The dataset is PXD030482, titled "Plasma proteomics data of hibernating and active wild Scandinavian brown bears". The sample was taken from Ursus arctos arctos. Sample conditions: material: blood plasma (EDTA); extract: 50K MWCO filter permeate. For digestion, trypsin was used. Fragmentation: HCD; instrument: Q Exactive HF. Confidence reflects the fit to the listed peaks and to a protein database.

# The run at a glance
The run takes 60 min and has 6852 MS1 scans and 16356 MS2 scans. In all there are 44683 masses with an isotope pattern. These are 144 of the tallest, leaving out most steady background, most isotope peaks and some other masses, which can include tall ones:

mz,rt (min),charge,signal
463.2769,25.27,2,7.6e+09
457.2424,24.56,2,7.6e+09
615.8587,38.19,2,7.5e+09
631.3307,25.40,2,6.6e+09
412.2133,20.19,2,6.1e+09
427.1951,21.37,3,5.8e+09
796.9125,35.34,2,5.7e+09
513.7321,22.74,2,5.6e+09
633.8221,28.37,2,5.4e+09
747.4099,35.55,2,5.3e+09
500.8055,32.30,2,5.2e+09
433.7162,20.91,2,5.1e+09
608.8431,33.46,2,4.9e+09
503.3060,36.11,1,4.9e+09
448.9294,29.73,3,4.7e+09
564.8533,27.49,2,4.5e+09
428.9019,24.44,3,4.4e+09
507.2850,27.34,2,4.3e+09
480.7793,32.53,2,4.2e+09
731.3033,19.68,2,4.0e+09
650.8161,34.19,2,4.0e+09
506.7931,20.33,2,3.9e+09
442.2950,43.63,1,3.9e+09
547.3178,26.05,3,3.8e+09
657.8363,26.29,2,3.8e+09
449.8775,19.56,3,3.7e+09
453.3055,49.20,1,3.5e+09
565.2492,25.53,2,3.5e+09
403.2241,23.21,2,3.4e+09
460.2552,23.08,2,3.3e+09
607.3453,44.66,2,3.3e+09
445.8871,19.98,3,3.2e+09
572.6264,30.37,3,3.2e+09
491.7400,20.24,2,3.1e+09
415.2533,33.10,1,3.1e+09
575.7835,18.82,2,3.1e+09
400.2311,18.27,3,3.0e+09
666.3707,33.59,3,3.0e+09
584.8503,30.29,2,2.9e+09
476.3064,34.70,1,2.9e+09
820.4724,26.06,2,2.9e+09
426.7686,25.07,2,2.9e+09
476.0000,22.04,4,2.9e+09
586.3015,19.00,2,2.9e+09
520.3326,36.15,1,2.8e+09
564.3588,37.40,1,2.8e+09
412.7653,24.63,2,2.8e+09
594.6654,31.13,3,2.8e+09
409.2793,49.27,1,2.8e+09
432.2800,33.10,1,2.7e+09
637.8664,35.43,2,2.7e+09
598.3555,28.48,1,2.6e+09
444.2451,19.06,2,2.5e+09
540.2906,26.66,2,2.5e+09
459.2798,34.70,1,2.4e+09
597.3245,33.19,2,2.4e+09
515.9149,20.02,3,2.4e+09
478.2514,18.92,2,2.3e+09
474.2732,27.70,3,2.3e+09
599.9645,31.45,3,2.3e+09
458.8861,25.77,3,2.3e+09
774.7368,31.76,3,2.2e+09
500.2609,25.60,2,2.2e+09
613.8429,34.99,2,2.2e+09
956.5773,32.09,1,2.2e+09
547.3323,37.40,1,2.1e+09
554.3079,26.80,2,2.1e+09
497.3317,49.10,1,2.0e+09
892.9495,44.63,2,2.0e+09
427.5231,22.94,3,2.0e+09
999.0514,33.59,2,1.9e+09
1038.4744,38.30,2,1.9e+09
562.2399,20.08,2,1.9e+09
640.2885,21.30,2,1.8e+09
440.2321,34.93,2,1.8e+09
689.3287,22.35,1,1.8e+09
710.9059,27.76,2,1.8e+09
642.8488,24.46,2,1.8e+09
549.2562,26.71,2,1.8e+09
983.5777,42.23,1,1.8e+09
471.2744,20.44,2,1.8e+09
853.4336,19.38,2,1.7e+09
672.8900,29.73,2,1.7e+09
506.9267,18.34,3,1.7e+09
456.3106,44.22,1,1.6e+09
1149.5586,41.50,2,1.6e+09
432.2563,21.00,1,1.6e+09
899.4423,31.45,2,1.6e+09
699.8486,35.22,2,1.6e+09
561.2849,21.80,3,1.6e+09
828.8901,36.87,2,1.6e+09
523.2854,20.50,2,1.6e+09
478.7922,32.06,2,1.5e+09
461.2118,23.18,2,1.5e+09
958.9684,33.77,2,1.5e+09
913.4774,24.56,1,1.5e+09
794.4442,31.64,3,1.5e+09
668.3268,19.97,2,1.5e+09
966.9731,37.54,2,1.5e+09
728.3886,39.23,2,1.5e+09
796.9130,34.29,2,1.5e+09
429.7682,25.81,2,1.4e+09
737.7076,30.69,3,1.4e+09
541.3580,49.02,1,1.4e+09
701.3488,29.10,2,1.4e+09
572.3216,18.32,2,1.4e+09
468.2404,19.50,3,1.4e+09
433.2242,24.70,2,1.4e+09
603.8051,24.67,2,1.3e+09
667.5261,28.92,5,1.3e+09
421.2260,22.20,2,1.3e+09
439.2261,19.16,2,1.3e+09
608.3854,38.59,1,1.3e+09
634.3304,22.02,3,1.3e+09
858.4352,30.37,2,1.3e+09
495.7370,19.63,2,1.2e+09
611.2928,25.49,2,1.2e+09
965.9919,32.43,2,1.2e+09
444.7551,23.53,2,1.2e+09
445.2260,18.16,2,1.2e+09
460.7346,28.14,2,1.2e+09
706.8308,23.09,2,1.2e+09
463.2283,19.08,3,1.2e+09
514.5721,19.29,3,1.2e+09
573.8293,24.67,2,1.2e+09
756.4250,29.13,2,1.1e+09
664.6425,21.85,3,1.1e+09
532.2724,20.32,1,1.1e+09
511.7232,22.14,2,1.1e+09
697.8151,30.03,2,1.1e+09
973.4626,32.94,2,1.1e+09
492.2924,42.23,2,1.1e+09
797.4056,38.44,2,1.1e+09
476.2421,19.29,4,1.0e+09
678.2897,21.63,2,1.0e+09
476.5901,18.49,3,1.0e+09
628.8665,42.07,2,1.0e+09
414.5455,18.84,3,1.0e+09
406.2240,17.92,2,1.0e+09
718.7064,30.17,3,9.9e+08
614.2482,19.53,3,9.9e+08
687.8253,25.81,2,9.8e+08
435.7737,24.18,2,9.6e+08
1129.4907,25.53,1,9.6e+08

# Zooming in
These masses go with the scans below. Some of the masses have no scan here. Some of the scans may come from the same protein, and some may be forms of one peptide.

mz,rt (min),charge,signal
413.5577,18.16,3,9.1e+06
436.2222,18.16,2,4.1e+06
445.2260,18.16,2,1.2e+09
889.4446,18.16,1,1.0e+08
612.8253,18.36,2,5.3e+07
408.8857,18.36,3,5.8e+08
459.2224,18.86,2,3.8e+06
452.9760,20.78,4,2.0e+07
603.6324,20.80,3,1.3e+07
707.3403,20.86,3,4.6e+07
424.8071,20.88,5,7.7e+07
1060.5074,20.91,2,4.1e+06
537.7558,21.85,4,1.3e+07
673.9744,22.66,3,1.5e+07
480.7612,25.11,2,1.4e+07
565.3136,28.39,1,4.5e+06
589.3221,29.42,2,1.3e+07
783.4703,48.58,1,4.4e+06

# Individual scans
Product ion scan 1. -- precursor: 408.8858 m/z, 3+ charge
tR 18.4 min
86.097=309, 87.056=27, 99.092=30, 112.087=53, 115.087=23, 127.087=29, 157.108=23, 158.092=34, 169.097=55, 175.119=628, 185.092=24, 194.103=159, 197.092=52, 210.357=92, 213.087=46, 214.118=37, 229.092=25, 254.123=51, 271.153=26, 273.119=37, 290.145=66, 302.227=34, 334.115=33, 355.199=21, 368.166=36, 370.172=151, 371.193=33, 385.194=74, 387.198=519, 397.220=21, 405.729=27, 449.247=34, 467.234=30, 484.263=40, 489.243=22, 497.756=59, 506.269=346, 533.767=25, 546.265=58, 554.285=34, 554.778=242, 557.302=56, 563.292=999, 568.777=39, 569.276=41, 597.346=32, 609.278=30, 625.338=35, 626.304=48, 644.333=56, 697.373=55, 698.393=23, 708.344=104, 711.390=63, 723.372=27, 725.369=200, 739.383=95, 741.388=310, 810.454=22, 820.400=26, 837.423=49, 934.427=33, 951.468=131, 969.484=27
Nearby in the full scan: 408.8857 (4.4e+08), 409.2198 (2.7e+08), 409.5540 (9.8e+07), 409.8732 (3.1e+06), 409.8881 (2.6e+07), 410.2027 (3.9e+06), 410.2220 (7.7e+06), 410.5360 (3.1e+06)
Call: VNNRPSGIPDR (confidence 0.99)
Fragment ions: 563.292: y10^2; 175.119: y1; 387.198: y3; 506.269: y9^2; 741.388: y7; 86.097: L/I immonium; 554.778: y10-NH3^2; 725.369: b7; 194.103: y3^2; 370.172: y3-NH3; 708.344: b7-NH3; 385.194: int. NNR; 290.145: y2; 497.756: y9-NH3^2; 557.302: y5; 644.333: y6; 697.373: a7; 112.087: R-NH3 immonium; 197.092: b2-NH3; 213.087: int. PD; 484.263: b4; 273.119: y2-NH3; 214.118: b2; 554.285: y10-H2O^2; 158.092: y1-NH3; 449.247: y8^2; 371.193: y7^2; 467.234: b4-NH3; 87.056: N immonium; 723.372: y7-H2O; 271.153: int. NR; 229.092: int. NN; 185.092: int. PS; 157.108: y1-H2O; 355.199: int. PSGI

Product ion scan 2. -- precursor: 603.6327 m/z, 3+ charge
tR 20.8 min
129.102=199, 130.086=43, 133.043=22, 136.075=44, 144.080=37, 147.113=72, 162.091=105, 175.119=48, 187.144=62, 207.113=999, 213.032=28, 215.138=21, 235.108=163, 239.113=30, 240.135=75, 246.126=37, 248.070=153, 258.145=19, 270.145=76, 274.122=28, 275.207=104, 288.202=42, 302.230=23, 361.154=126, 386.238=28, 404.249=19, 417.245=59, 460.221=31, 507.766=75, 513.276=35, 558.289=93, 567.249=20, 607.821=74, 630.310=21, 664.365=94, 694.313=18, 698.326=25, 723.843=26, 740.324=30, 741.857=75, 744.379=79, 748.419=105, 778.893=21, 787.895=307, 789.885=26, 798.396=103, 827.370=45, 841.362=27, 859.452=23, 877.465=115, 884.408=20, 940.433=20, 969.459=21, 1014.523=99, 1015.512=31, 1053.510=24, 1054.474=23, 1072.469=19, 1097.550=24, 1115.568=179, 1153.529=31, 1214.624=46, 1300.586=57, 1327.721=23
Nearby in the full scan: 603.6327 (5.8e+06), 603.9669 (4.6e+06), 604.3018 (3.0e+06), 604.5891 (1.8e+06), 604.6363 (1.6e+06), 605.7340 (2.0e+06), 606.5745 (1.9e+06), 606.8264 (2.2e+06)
Call: SFSC[+57.0215]LVTHEGSTVEKK (confidence 0.99)
Fragment ions: 207.113: a2; 787.895: y14^2; 129.102: y1-H2O; 1115.568: y10; 235.108: b2; 248.070: int. SC[+57.0215]; 361.154: int. SC[+57.0215]L; 877.465: y8; 748.419: y7; 275.207: y2; 1014.523: y9; 664.365: y12^2; 558.289: y10^2; 744.379: y13^2; 507.766: y9^2; 240.135: int. EK-H2O; 607.821: y11^2; 147.113: y1; 130.086: y1-NH3; 246.126: int. C[+57.0215]L-CO; 460.221: int. SC[+57.0215]LV; 239.113: int. TH; 386.238: y3-H2O; 274.122: int. C[+57.0215]L; 1097.550: y10-H2O; 859.452: y8-H2O; 1327.721: y12; 133.043: C(cam) immonium; 778.893: y14-H2O^2; 404.249: y3; 258.145: int. EK

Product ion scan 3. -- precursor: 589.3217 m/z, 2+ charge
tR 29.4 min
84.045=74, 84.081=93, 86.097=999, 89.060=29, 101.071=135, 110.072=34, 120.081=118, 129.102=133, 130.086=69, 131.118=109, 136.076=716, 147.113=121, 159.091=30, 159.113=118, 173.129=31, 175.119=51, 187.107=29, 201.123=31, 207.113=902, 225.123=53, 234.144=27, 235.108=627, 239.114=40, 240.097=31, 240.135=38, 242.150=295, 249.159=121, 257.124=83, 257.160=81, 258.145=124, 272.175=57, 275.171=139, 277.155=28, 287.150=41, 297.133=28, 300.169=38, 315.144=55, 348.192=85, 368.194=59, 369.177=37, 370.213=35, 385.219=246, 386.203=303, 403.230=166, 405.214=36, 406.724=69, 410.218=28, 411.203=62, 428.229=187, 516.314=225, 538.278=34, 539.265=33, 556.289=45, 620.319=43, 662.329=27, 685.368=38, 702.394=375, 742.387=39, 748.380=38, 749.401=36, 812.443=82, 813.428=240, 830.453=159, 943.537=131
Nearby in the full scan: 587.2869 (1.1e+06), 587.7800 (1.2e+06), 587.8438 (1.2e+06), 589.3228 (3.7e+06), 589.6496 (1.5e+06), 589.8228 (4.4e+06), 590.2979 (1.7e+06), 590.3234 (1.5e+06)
Call: AYLQWIQQK (confidence 0.75)
Fragment ions: 86.097: L/I immonium; 207.113: a2; 136.076: Y immonium; 235.108: b2; 702.394: y5; 386.203: y3-NH3; 242.150: int. LQ; 385.219: y3-H2O; 813.428: y6-NH3; 516.314: y4; 428.229: int. LQW; 403.230: y3; 830.453: y6; 275.171: y2; 101.071: Q immonium; 129.102: y1-H2O; 943.537: y7; 258.145: y2-NH3; 249.159: int. YL-CO; 147.113: y1; 84.081: K-NH3 immonium; 348.192: b3; 257.124: int. QQ; 257.160: y2-H2O; 84.045: Q-NH3 immonium; 130.086: y1-NH3; 272.175: int. WI-CO; 315.144: int. QW; 556.289: int. QWIQ; 287.150: int. QW-CO; 300.169: int. WI; 685.368: y5-NH3; 405.214: int. YLQ; 159.091: W immonium; 277.155: int. YL; 662.329: b5

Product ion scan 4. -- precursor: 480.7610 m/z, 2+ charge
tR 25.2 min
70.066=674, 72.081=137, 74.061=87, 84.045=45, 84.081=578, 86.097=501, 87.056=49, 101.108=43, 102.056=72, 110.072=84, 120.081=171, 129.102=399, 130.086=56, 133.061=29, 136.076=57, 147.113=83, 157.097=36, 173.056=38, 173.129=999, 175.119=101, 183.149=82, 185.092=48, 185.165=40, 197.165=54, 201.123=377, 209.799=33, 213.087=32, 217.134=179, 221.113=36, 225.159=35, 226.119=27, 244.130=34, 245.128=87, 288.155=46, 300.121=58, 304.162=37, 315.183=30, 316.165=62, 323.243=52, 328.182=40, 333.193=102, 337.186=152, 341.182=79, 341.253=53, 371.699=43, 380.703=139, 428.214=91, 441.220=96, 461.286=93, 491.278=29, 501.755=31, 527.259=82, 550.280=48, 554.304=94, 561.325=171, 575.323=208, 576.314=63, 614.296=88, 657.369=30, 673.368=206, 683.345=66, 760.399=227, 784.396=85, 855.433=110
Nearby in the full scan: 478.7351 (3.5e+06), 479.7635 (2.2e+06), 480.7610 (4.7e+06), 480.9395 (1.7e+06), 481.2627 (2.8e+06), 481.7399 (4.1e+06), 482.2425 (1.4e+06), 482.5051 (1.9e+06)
Call: SLSPDKWK (confidence 0.99)
Fragment ions: 173.129: a2; 70.066: P immonium; 84.081: K-NH3 immonium; 86.097: L/I immonium; 129.102: y1-H2O; 201.123: b2; 760.399: y6; 673.368: y5; 337.186: y5^2; 380.703: y6^2; 333.193: y2; 461.286: y3; 428.214: int. SPDK; 147.113: y1; 527.259: int. PDKW; 341.182: int. PDK; 576.314: y4; 316.165: y2-NH3; 300.121: int. SPD; 130.086: y1-NH3; 185.092: int. SP; 288.155: b3; 371.699: y6-H2O^2; 101.108: K immonium; 328.182: y5-H2O^2; 157.097: int. SP-CO; 244.130: int. DK; 213.087: int. PD; 315.183: y2-H2O

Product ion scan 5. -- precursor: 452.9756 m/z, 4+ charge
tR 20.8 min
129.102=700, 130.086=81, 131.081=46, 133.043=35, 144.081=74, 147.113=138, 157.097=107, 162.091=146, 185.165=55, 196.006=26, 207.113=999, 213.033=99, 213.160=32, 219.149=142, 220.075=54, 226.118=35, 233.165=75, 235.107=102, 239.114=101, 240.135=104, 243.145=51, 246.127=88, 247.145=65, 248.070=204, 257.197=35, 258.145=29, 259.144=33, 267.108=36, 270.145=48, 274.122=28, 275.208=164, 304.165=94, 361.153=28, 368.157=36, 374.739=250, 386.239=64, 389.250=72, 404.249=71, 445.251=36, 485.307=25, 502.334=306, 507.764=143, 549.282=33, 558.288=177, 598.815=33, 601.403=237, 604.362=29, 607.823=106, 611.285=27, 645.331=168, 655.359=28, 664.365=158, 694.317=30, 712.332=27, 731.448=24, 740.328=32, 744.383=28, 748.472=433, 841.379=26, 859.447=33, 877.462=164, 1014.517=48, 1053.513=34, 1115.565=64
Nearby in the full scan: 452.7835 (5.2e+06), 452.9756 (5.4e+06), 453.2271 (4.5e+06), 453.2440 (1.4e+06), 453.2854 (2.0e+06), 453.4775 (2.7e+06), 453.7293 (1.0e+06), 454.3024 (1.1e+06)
Same neutral mass as scan 2, at another charge and at about the same time. Shared peaks include scan 2's y8, y9, y9^2, y10, y10^2, y11^2, y12^2 and y13^2.
Call: SFSC[+57.0215]LVTHEGSTVEKK (confidence 0.99)
Fragment ions: 207.113: a2; 129.102: y1-H2O; 558.288: y10^2; 275.208: y2; 877.462: y8; 664.365: y12^2; 507.764: y9^2; 147.113: y1; 607.823: y11^2; 235.107: b2; 130.086: y1-NH3; 404.249: y3; 1115.565: y10; 386.239: y3-H2O; 1014.517: y9; 368.157: int. THE; 133.043: C(cam) immonium; 257.197: y2-H2O; 598.815: y11-H2O^2; 859.447: y8-H2O; 549.282: y10-H2O^2; 694.317: b6; 604.362: y5; 744.383: y13^2; 361.153: int. SC[+57.0215]L; 655.359: y12-H2O^2; 485.307: y4-H2O
Looks chimeric with: GVFVLNKK [z=2] - 157.097: b2; 304.165: b3; 389.250: y3; 502.334: y4; 601.403: y5; 748.472: y6

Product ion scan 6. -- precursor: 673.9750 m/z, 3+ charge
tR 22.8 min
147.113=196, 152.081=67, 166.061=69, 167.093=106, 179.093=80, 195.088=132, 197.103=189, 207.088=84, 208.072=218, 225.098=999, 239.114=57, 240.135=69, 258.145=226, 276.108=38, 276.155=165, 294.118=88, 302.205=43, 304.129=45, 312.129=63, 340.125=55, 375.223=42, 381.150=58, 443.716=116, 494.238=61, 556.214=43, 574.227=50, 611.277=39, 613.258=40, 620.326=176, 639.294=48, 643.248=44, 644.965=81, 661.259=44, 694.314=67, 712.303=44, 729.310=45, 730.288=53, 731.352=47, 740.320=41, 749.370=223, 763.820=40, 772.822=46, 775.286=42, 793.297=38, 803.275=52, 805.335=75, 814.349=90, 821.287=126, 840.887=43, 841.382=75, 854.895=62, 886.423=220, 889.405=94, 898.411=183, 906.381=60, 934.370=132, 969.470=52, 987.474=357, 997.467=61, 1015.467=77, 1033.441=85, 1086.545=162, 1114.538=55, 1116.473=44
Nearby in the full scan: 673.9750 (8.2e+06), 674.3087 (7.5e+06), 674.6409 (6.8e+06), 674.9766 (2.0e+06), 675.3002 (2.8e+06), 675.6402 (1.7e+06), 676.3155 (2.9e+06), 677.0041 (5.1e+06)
Call: unassigned

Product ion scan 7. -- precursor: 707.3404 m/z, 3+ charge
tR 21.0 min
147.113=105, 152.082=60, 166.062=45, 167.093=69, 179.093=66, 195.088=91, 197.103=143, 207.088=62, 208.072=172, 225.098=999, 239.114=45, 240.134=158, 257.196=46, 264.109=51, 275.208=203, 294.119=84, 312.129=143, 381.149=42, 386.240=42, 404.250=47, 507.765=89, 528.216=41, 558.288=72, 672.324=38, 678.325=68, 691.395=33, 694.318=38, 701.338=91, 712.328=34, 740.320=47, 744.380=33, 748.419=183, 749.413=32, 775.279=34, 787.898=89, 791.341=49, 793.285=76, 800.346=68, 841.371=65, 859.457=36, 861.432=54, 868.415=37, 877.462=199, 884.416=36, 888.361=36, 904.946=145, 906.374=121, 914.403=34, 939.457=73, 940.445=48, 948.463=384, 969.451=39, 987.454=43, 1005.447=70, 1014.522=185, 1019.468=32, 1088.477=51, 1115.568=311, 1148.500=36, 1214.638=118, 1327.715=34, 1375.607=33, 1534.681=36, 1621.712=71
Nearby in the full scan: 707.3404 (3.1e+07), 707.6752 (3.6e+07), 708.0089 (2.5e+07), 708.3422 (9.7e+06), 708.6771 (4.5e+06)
Compared with scan 2, the neutral mass is about 311.12 Da heavier. Shared peaks include that scan's y8, y9, y9^2, y10, y10^2, y12, y13^2 and y14^2.
Call: SHSSFSC[+57.0215]LVTHEGSTVEKK (confidence 0.99)
Fragment ions: 225.098: b2; 948.463: y17^2; 1115.568: y10; 275.208: y2; 877.462: y8; 1014.522: y9; 748.419: y7; 904.946: y16^2; 312.129: b3; 197.103: a2; 906.374: b8; 1214.638: y11; 147.113: y1; 701.338: p-H2O^3; 787.898: y14^2; 507.765: y9^2; 294.119: b3-H2O; 939.457: y17-H2O^2; 558.288: y10^2; 1005.447: b9; 800.346: b15-H2O^2; 678.325: y18^3; 207.088: b2-H2O; 861.432: y15^2; 1088.477: b10-H2O; 404.250: y3; 257.196: y2-H2O; 239.114: int. TH; 987.454: b18^2; 381.149: b4-H2O; 386.240: y3-H2O; 528.216: b5-H2O; 888.361: b8-H2O; 859.457: y8-H2O; 914.403: b17-H2O^2; 775.279: b7-H2O; 1327.715: y12; 744.380: y13^2; 691.395: y6

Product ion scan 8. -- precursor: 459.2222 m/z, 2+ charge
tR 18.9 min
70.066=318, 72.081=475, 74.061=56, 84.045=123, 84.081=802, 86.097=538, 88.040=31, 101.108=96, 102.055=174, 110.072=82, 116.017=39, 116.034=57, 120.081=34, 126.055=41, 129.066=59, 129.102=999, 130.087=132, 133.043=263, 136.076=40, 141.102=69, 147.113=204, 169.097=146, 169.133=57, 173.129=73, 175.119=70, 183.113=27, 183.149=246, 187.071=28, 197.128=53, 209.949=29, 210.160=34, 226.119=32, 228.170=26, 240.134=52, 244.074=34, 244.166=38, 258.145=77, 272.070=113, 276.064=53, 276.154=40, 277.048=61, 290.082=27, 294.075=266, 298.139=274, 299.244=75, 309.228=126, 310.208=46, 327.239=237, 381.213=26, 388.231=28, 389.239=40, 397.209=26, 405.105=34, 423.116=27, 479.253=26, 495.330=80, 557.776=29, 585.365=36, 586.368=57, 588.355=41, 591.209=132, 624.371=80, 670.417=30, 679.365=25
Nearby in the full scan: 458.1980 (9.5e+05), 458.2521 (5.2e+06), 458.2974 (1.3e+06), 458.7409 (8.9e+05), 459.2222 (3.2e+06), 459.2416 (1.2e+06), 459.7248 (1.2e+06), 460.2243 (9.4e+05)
Call: KVVPAEC[+57.0215]S[+27.9949] (confidence 0.90)
Fragment ions: 84.081: K-NH3 immonium; 72.081: V immonium; 70.066: P immonium; 298.139: int. PAE; 294.075: y2; 133.043: C(cam) immonium; 327.239: b3; 102.055: E immonium; 591.209: y5; 309.228: b3-H2O; 84.045: E-H2O immonium; 101.108: a1; 624.371: b6; 495.330: b5; 299.244: a3; 116.034: y1-H2O; 276.064: y2-H2O; 310.208: b3-NH3; 405.105: y3-H2O; 210.160: b2-H2O; 423.116: y3; 228.170: b2; 397.209: int. VPAE

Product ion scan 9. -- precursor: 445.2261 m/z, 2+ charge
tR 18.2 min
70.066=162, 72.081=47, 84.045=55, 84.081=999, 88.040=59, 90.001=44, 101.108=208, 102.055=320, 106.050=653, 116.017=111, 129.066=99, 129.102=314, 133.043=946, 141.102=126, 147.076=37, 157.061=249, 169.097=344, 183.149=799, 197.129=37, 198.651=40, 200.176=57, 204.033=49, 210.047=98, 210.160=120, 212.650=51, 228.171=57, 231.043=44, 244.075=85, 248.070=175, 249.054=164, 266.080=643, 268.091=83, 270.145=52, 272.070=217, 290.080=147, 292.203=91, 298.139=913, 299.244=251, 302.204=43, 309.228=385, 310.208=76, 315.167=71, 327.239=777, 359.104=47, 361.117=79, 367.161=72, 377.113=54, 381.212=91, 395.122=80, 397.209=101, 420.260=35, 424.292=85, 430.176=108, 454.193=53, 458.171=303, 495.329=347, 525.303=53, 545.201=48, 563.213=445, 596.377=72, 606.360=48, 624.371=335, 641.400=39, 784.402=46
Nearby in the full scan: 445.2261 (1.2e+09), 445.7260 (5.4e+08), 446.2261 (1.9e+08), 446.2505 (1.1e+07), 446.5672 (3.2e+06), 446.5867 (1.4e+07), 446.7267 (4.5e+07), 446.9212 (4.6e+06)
Compared with scan 8, this peptide measures about 27.99 Da lighter. Recurring here: that scan's b2, b3, b5 and b6. Shifted by that mass: scan 8's y2 to 266.080, y3 to 395.122, y5 to 563.213.
Call: KVVPAEC[+57.0215]S (confidence 0.99)
Fragment ions: 84.081: K-NH3 immonium; 133.043: C(cam) immonium; 298.139: int. PAE; 327.239: b3; 106.050: y1; 266.080: y2; 563.213: y5; 309.228: b3-H2O; 495.329: b5; 169.097: int. PA; 624.371: b6; 102.055: E immonium; 458.171: int. PAEC[+57.0215]; 299.244: a3; 272.070: int. EC[+57.0215]-H2O; 101.108: a1; 248.070: y2-H2O; 70.066: P immonium; 290.080: int. EC[+57.0215]; 141.102: int. PA-CO; 210.160: b2-H2O; 397.209: int. VPAE; 424.292: b4; 395.122: y3; 361.117: int. AEC[+57.0215]; 596.377: a6; 88.040: y1-H2O; 228.171: b2; 200.176: a2; 84.045: E-H2O immonium; 377.113: y3-H2O; 212.650: b4^2; 606.360: b6-H2O; 545.201: y5-H2O; 72.081: V immonium; 784.402: b7; 197.129: int. VP

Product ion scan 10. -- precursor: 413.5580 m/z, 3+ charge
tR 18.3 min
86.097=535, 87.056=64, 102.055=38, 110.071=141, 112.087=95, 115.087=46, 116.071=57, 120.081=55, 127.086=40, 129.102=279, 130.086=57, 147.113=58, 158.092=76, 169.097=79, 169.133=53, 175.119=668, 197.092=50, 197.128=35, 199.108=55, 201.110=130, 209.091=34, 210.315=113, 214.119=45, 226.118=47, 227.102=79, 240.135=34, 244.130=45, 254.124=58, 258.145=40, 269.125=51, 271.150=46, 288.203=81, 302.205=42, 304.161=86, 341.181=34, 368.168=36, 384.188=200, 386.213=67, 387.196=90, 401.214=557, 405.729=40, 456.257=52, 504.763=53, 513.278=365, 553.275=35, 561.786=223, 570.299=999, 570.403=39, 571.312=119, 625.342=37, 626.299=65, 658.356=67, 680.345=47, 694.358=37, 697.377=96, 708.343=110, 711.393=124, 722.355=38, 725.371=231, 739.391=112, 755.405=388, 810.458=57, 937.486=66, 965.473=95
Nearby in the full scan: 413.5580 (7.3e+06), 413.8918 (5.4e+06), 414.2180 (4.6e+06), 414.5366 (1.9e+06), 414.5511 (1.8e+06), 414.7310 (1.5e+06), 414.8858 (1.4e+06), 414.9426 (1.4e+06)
Call: unassigned

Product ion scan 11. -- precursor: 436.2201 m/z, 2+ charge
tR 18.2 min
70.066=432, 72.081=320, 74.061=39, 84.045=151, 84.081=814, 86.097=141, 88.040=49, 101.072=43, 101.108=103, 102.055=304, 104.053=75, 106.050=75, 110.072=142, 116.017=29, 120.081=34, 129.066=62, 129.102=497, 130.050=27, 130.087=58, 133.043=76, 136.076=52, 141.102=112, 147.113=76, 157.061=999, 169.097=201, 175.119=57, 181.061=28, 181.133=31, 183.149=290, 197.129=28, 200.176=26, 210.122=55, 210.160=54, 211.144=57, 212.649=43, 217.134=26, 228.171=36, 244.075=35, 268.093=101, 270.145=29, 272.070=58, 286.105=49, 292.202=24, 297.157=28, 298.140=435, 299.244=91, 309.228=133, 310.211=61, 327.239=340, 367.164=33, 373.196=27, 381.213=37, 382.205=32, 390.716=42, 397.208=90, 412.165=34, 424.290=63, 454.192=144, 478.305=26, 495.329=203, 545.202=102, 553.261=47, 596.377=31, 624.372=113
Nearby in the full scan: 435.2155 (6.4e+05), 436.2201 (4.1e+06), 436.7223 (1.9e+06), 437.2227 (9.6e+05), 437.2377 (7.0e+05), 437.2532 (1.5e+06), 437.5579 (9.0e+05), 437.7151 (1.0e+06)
Relative to scan 9, this peptide measures about 18.01 Da lighter. Recurring here: that scan's b2, b3, b4, b4^2, b5 and b6. Moved by the same mass: that scan's y1 to 88.040, y5 to 545.202.
Call: KVVPAEC[+57.0215]S[-18.0106] (confidence 0.90)
Fragment ions: 84.081: K-NH3 immonium; 298.140: int. PAE; 70.066: P immonium; 327.239: b3; 72.081: V immonium; 102.055: E immonium; 495.329: b5; 84.045: E-H2O immonium; 309.228: b3-H2O; 624.372: b6; 101.108: a1; 545.202: y5; 299.244: a3; 397.208: int. VPAE; 133.043: C(cam) immonium; 424.290: b4; 310.211: b3-NH3; 211.144: b2-NH3; 210.160: b2-H2O; 88.040: y1; 212.649: b4^2; 228.171: b2; 596.377: a6; 200.176: a2; 478.305: b5-NH3

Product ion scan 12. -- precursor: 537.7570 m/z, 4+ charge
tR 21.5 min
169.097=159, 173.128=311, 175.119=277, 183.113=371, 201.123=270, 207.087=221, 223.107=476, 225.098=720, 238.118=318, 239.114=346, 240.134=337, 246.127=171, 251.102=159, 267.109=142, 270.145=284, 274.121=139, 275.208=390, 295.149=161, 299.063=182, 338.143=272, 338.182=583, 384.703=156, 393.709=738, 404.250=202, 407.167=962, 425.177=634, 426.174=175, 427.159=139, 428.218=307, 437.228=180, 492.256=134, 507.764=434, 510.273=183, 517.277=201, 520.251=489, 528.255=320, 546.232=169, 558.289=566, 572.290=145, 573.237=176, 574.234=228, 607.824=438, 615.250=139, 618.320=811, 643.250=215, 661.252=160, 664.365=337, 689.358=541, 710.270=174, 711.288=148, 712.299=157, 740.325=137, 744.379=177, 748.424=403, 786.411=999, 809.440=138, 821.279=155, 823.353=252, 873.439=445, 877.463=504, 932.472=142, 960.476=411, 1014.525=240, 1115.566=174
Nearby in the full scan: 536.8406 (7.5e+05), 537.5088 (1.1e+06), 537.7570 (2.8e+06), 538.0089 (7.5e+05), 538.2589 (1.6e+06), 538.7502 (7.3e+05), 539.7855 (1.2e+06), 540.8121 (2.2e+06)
Call: SHS[+27.9949]SFSC[+57.0215]LVTHEGSTVEKK (confidence 0.30) or SHSS[+27.9949]FSC[+57.0215]LVTHEGSTVEKK (confidence 0.30) or SHSSFS[+27.9949]C[+57.0215]LVTHEGSTVEKK (confidence 0.25)
Fragment ions (first sequence): 225.098: b2; 425.177: int. THEG; 338.182: int. VTH; 558.289: y10^2; 877.463: y8; 607.824: y11^2; 507.764: y9^2; 748.424: y7; 275.208: y2; 664.365: y12^2; 823.353: b15^2; 1014.525: y9; 574.234: b5; 207.087: b2-H2O; 643.250: b6-H2O; 404.250: y3; 744.379: y13^2; 1115.566: y10; 546.232: a5; 661.252: b6; 821.279: b7; 427.159: b4

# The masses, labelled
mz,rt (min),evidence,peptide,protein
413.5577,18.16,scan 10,unknown,-
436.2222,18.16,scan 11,KVVPAEC[+57.0215]S[-18.0106],Ig-like domain-containing protein (A0A452QAK1)
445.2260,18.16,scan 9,KVVPAEC[+57.0215]S,Ig-like domain-containing protein (A0A452QAK1)
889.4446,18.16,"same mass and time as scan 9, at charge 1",KVVPAEC[+57.0215]S,Ig-like domain-containing protein (A0A452QAK1)
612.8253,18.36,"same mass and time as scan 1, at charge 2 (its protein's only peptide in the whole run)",VNNRPSGIPDR,Ig-like domain-containing protein (A0A452QM74) (rests on one peptide)
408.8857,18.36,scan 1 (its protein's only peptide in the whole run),VNNRPSGIPDR,Ig-like domain-containing protein (A0A452QM74) (rests on one peptide)
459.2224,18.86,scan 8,KVVPAEC[+57.0215]S[+27.9949],Ig-like domain-containing protein (A0A452QAK1)
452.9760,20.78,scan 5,SFSC[+57.0215]LVTHEGSTVEKK,Ig-like domain-containing protein (A0A452QAK1)
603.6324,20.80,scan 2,SFSC[+57.0215]LVTHEGSTVEKK,Ig-like domain-containing protein (A0A452QAK1)
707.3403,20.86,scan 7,SHSSFSC[+57.0215]LVTHEGSTVEKK,Ig-like domain-containing protein (A0A452QAK1)
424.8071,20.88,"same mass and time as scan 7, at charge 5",SHSSFSC[+57.0215]LVTHEGSTVEKK,Ig-like domain-containing protein (A0A452QAK1)
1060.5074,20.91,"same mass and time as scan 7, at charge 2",SHSSFSC[+57.0215]LVTHEGSTVEKK,Ig-like domain-containing protein (A0A452QAK1)
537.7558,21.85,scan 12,SHS[+27.9949]SFSC[+57.0215]LVTHEGSTVEKK (site uncertain),Ig-like domain-containing protein (A0A452QAK1)
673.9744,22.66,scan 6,unknown,-
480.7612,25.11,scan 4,SLSPDKWK,Ig-like domain-containing protein (A0A452QAK1)
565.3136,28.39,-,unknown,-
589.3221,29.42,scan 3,AYLQWIQQK (uncertain),-
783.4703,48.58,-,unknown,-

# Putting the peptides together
- Scans 2, 4, 5, 7, 8, 9, 11 and 12: 4 peptides of Ig-like domain-containing protein (A0A452QAK1, Ursus americanus). These scans cover residues 145-178 of its 178 residues.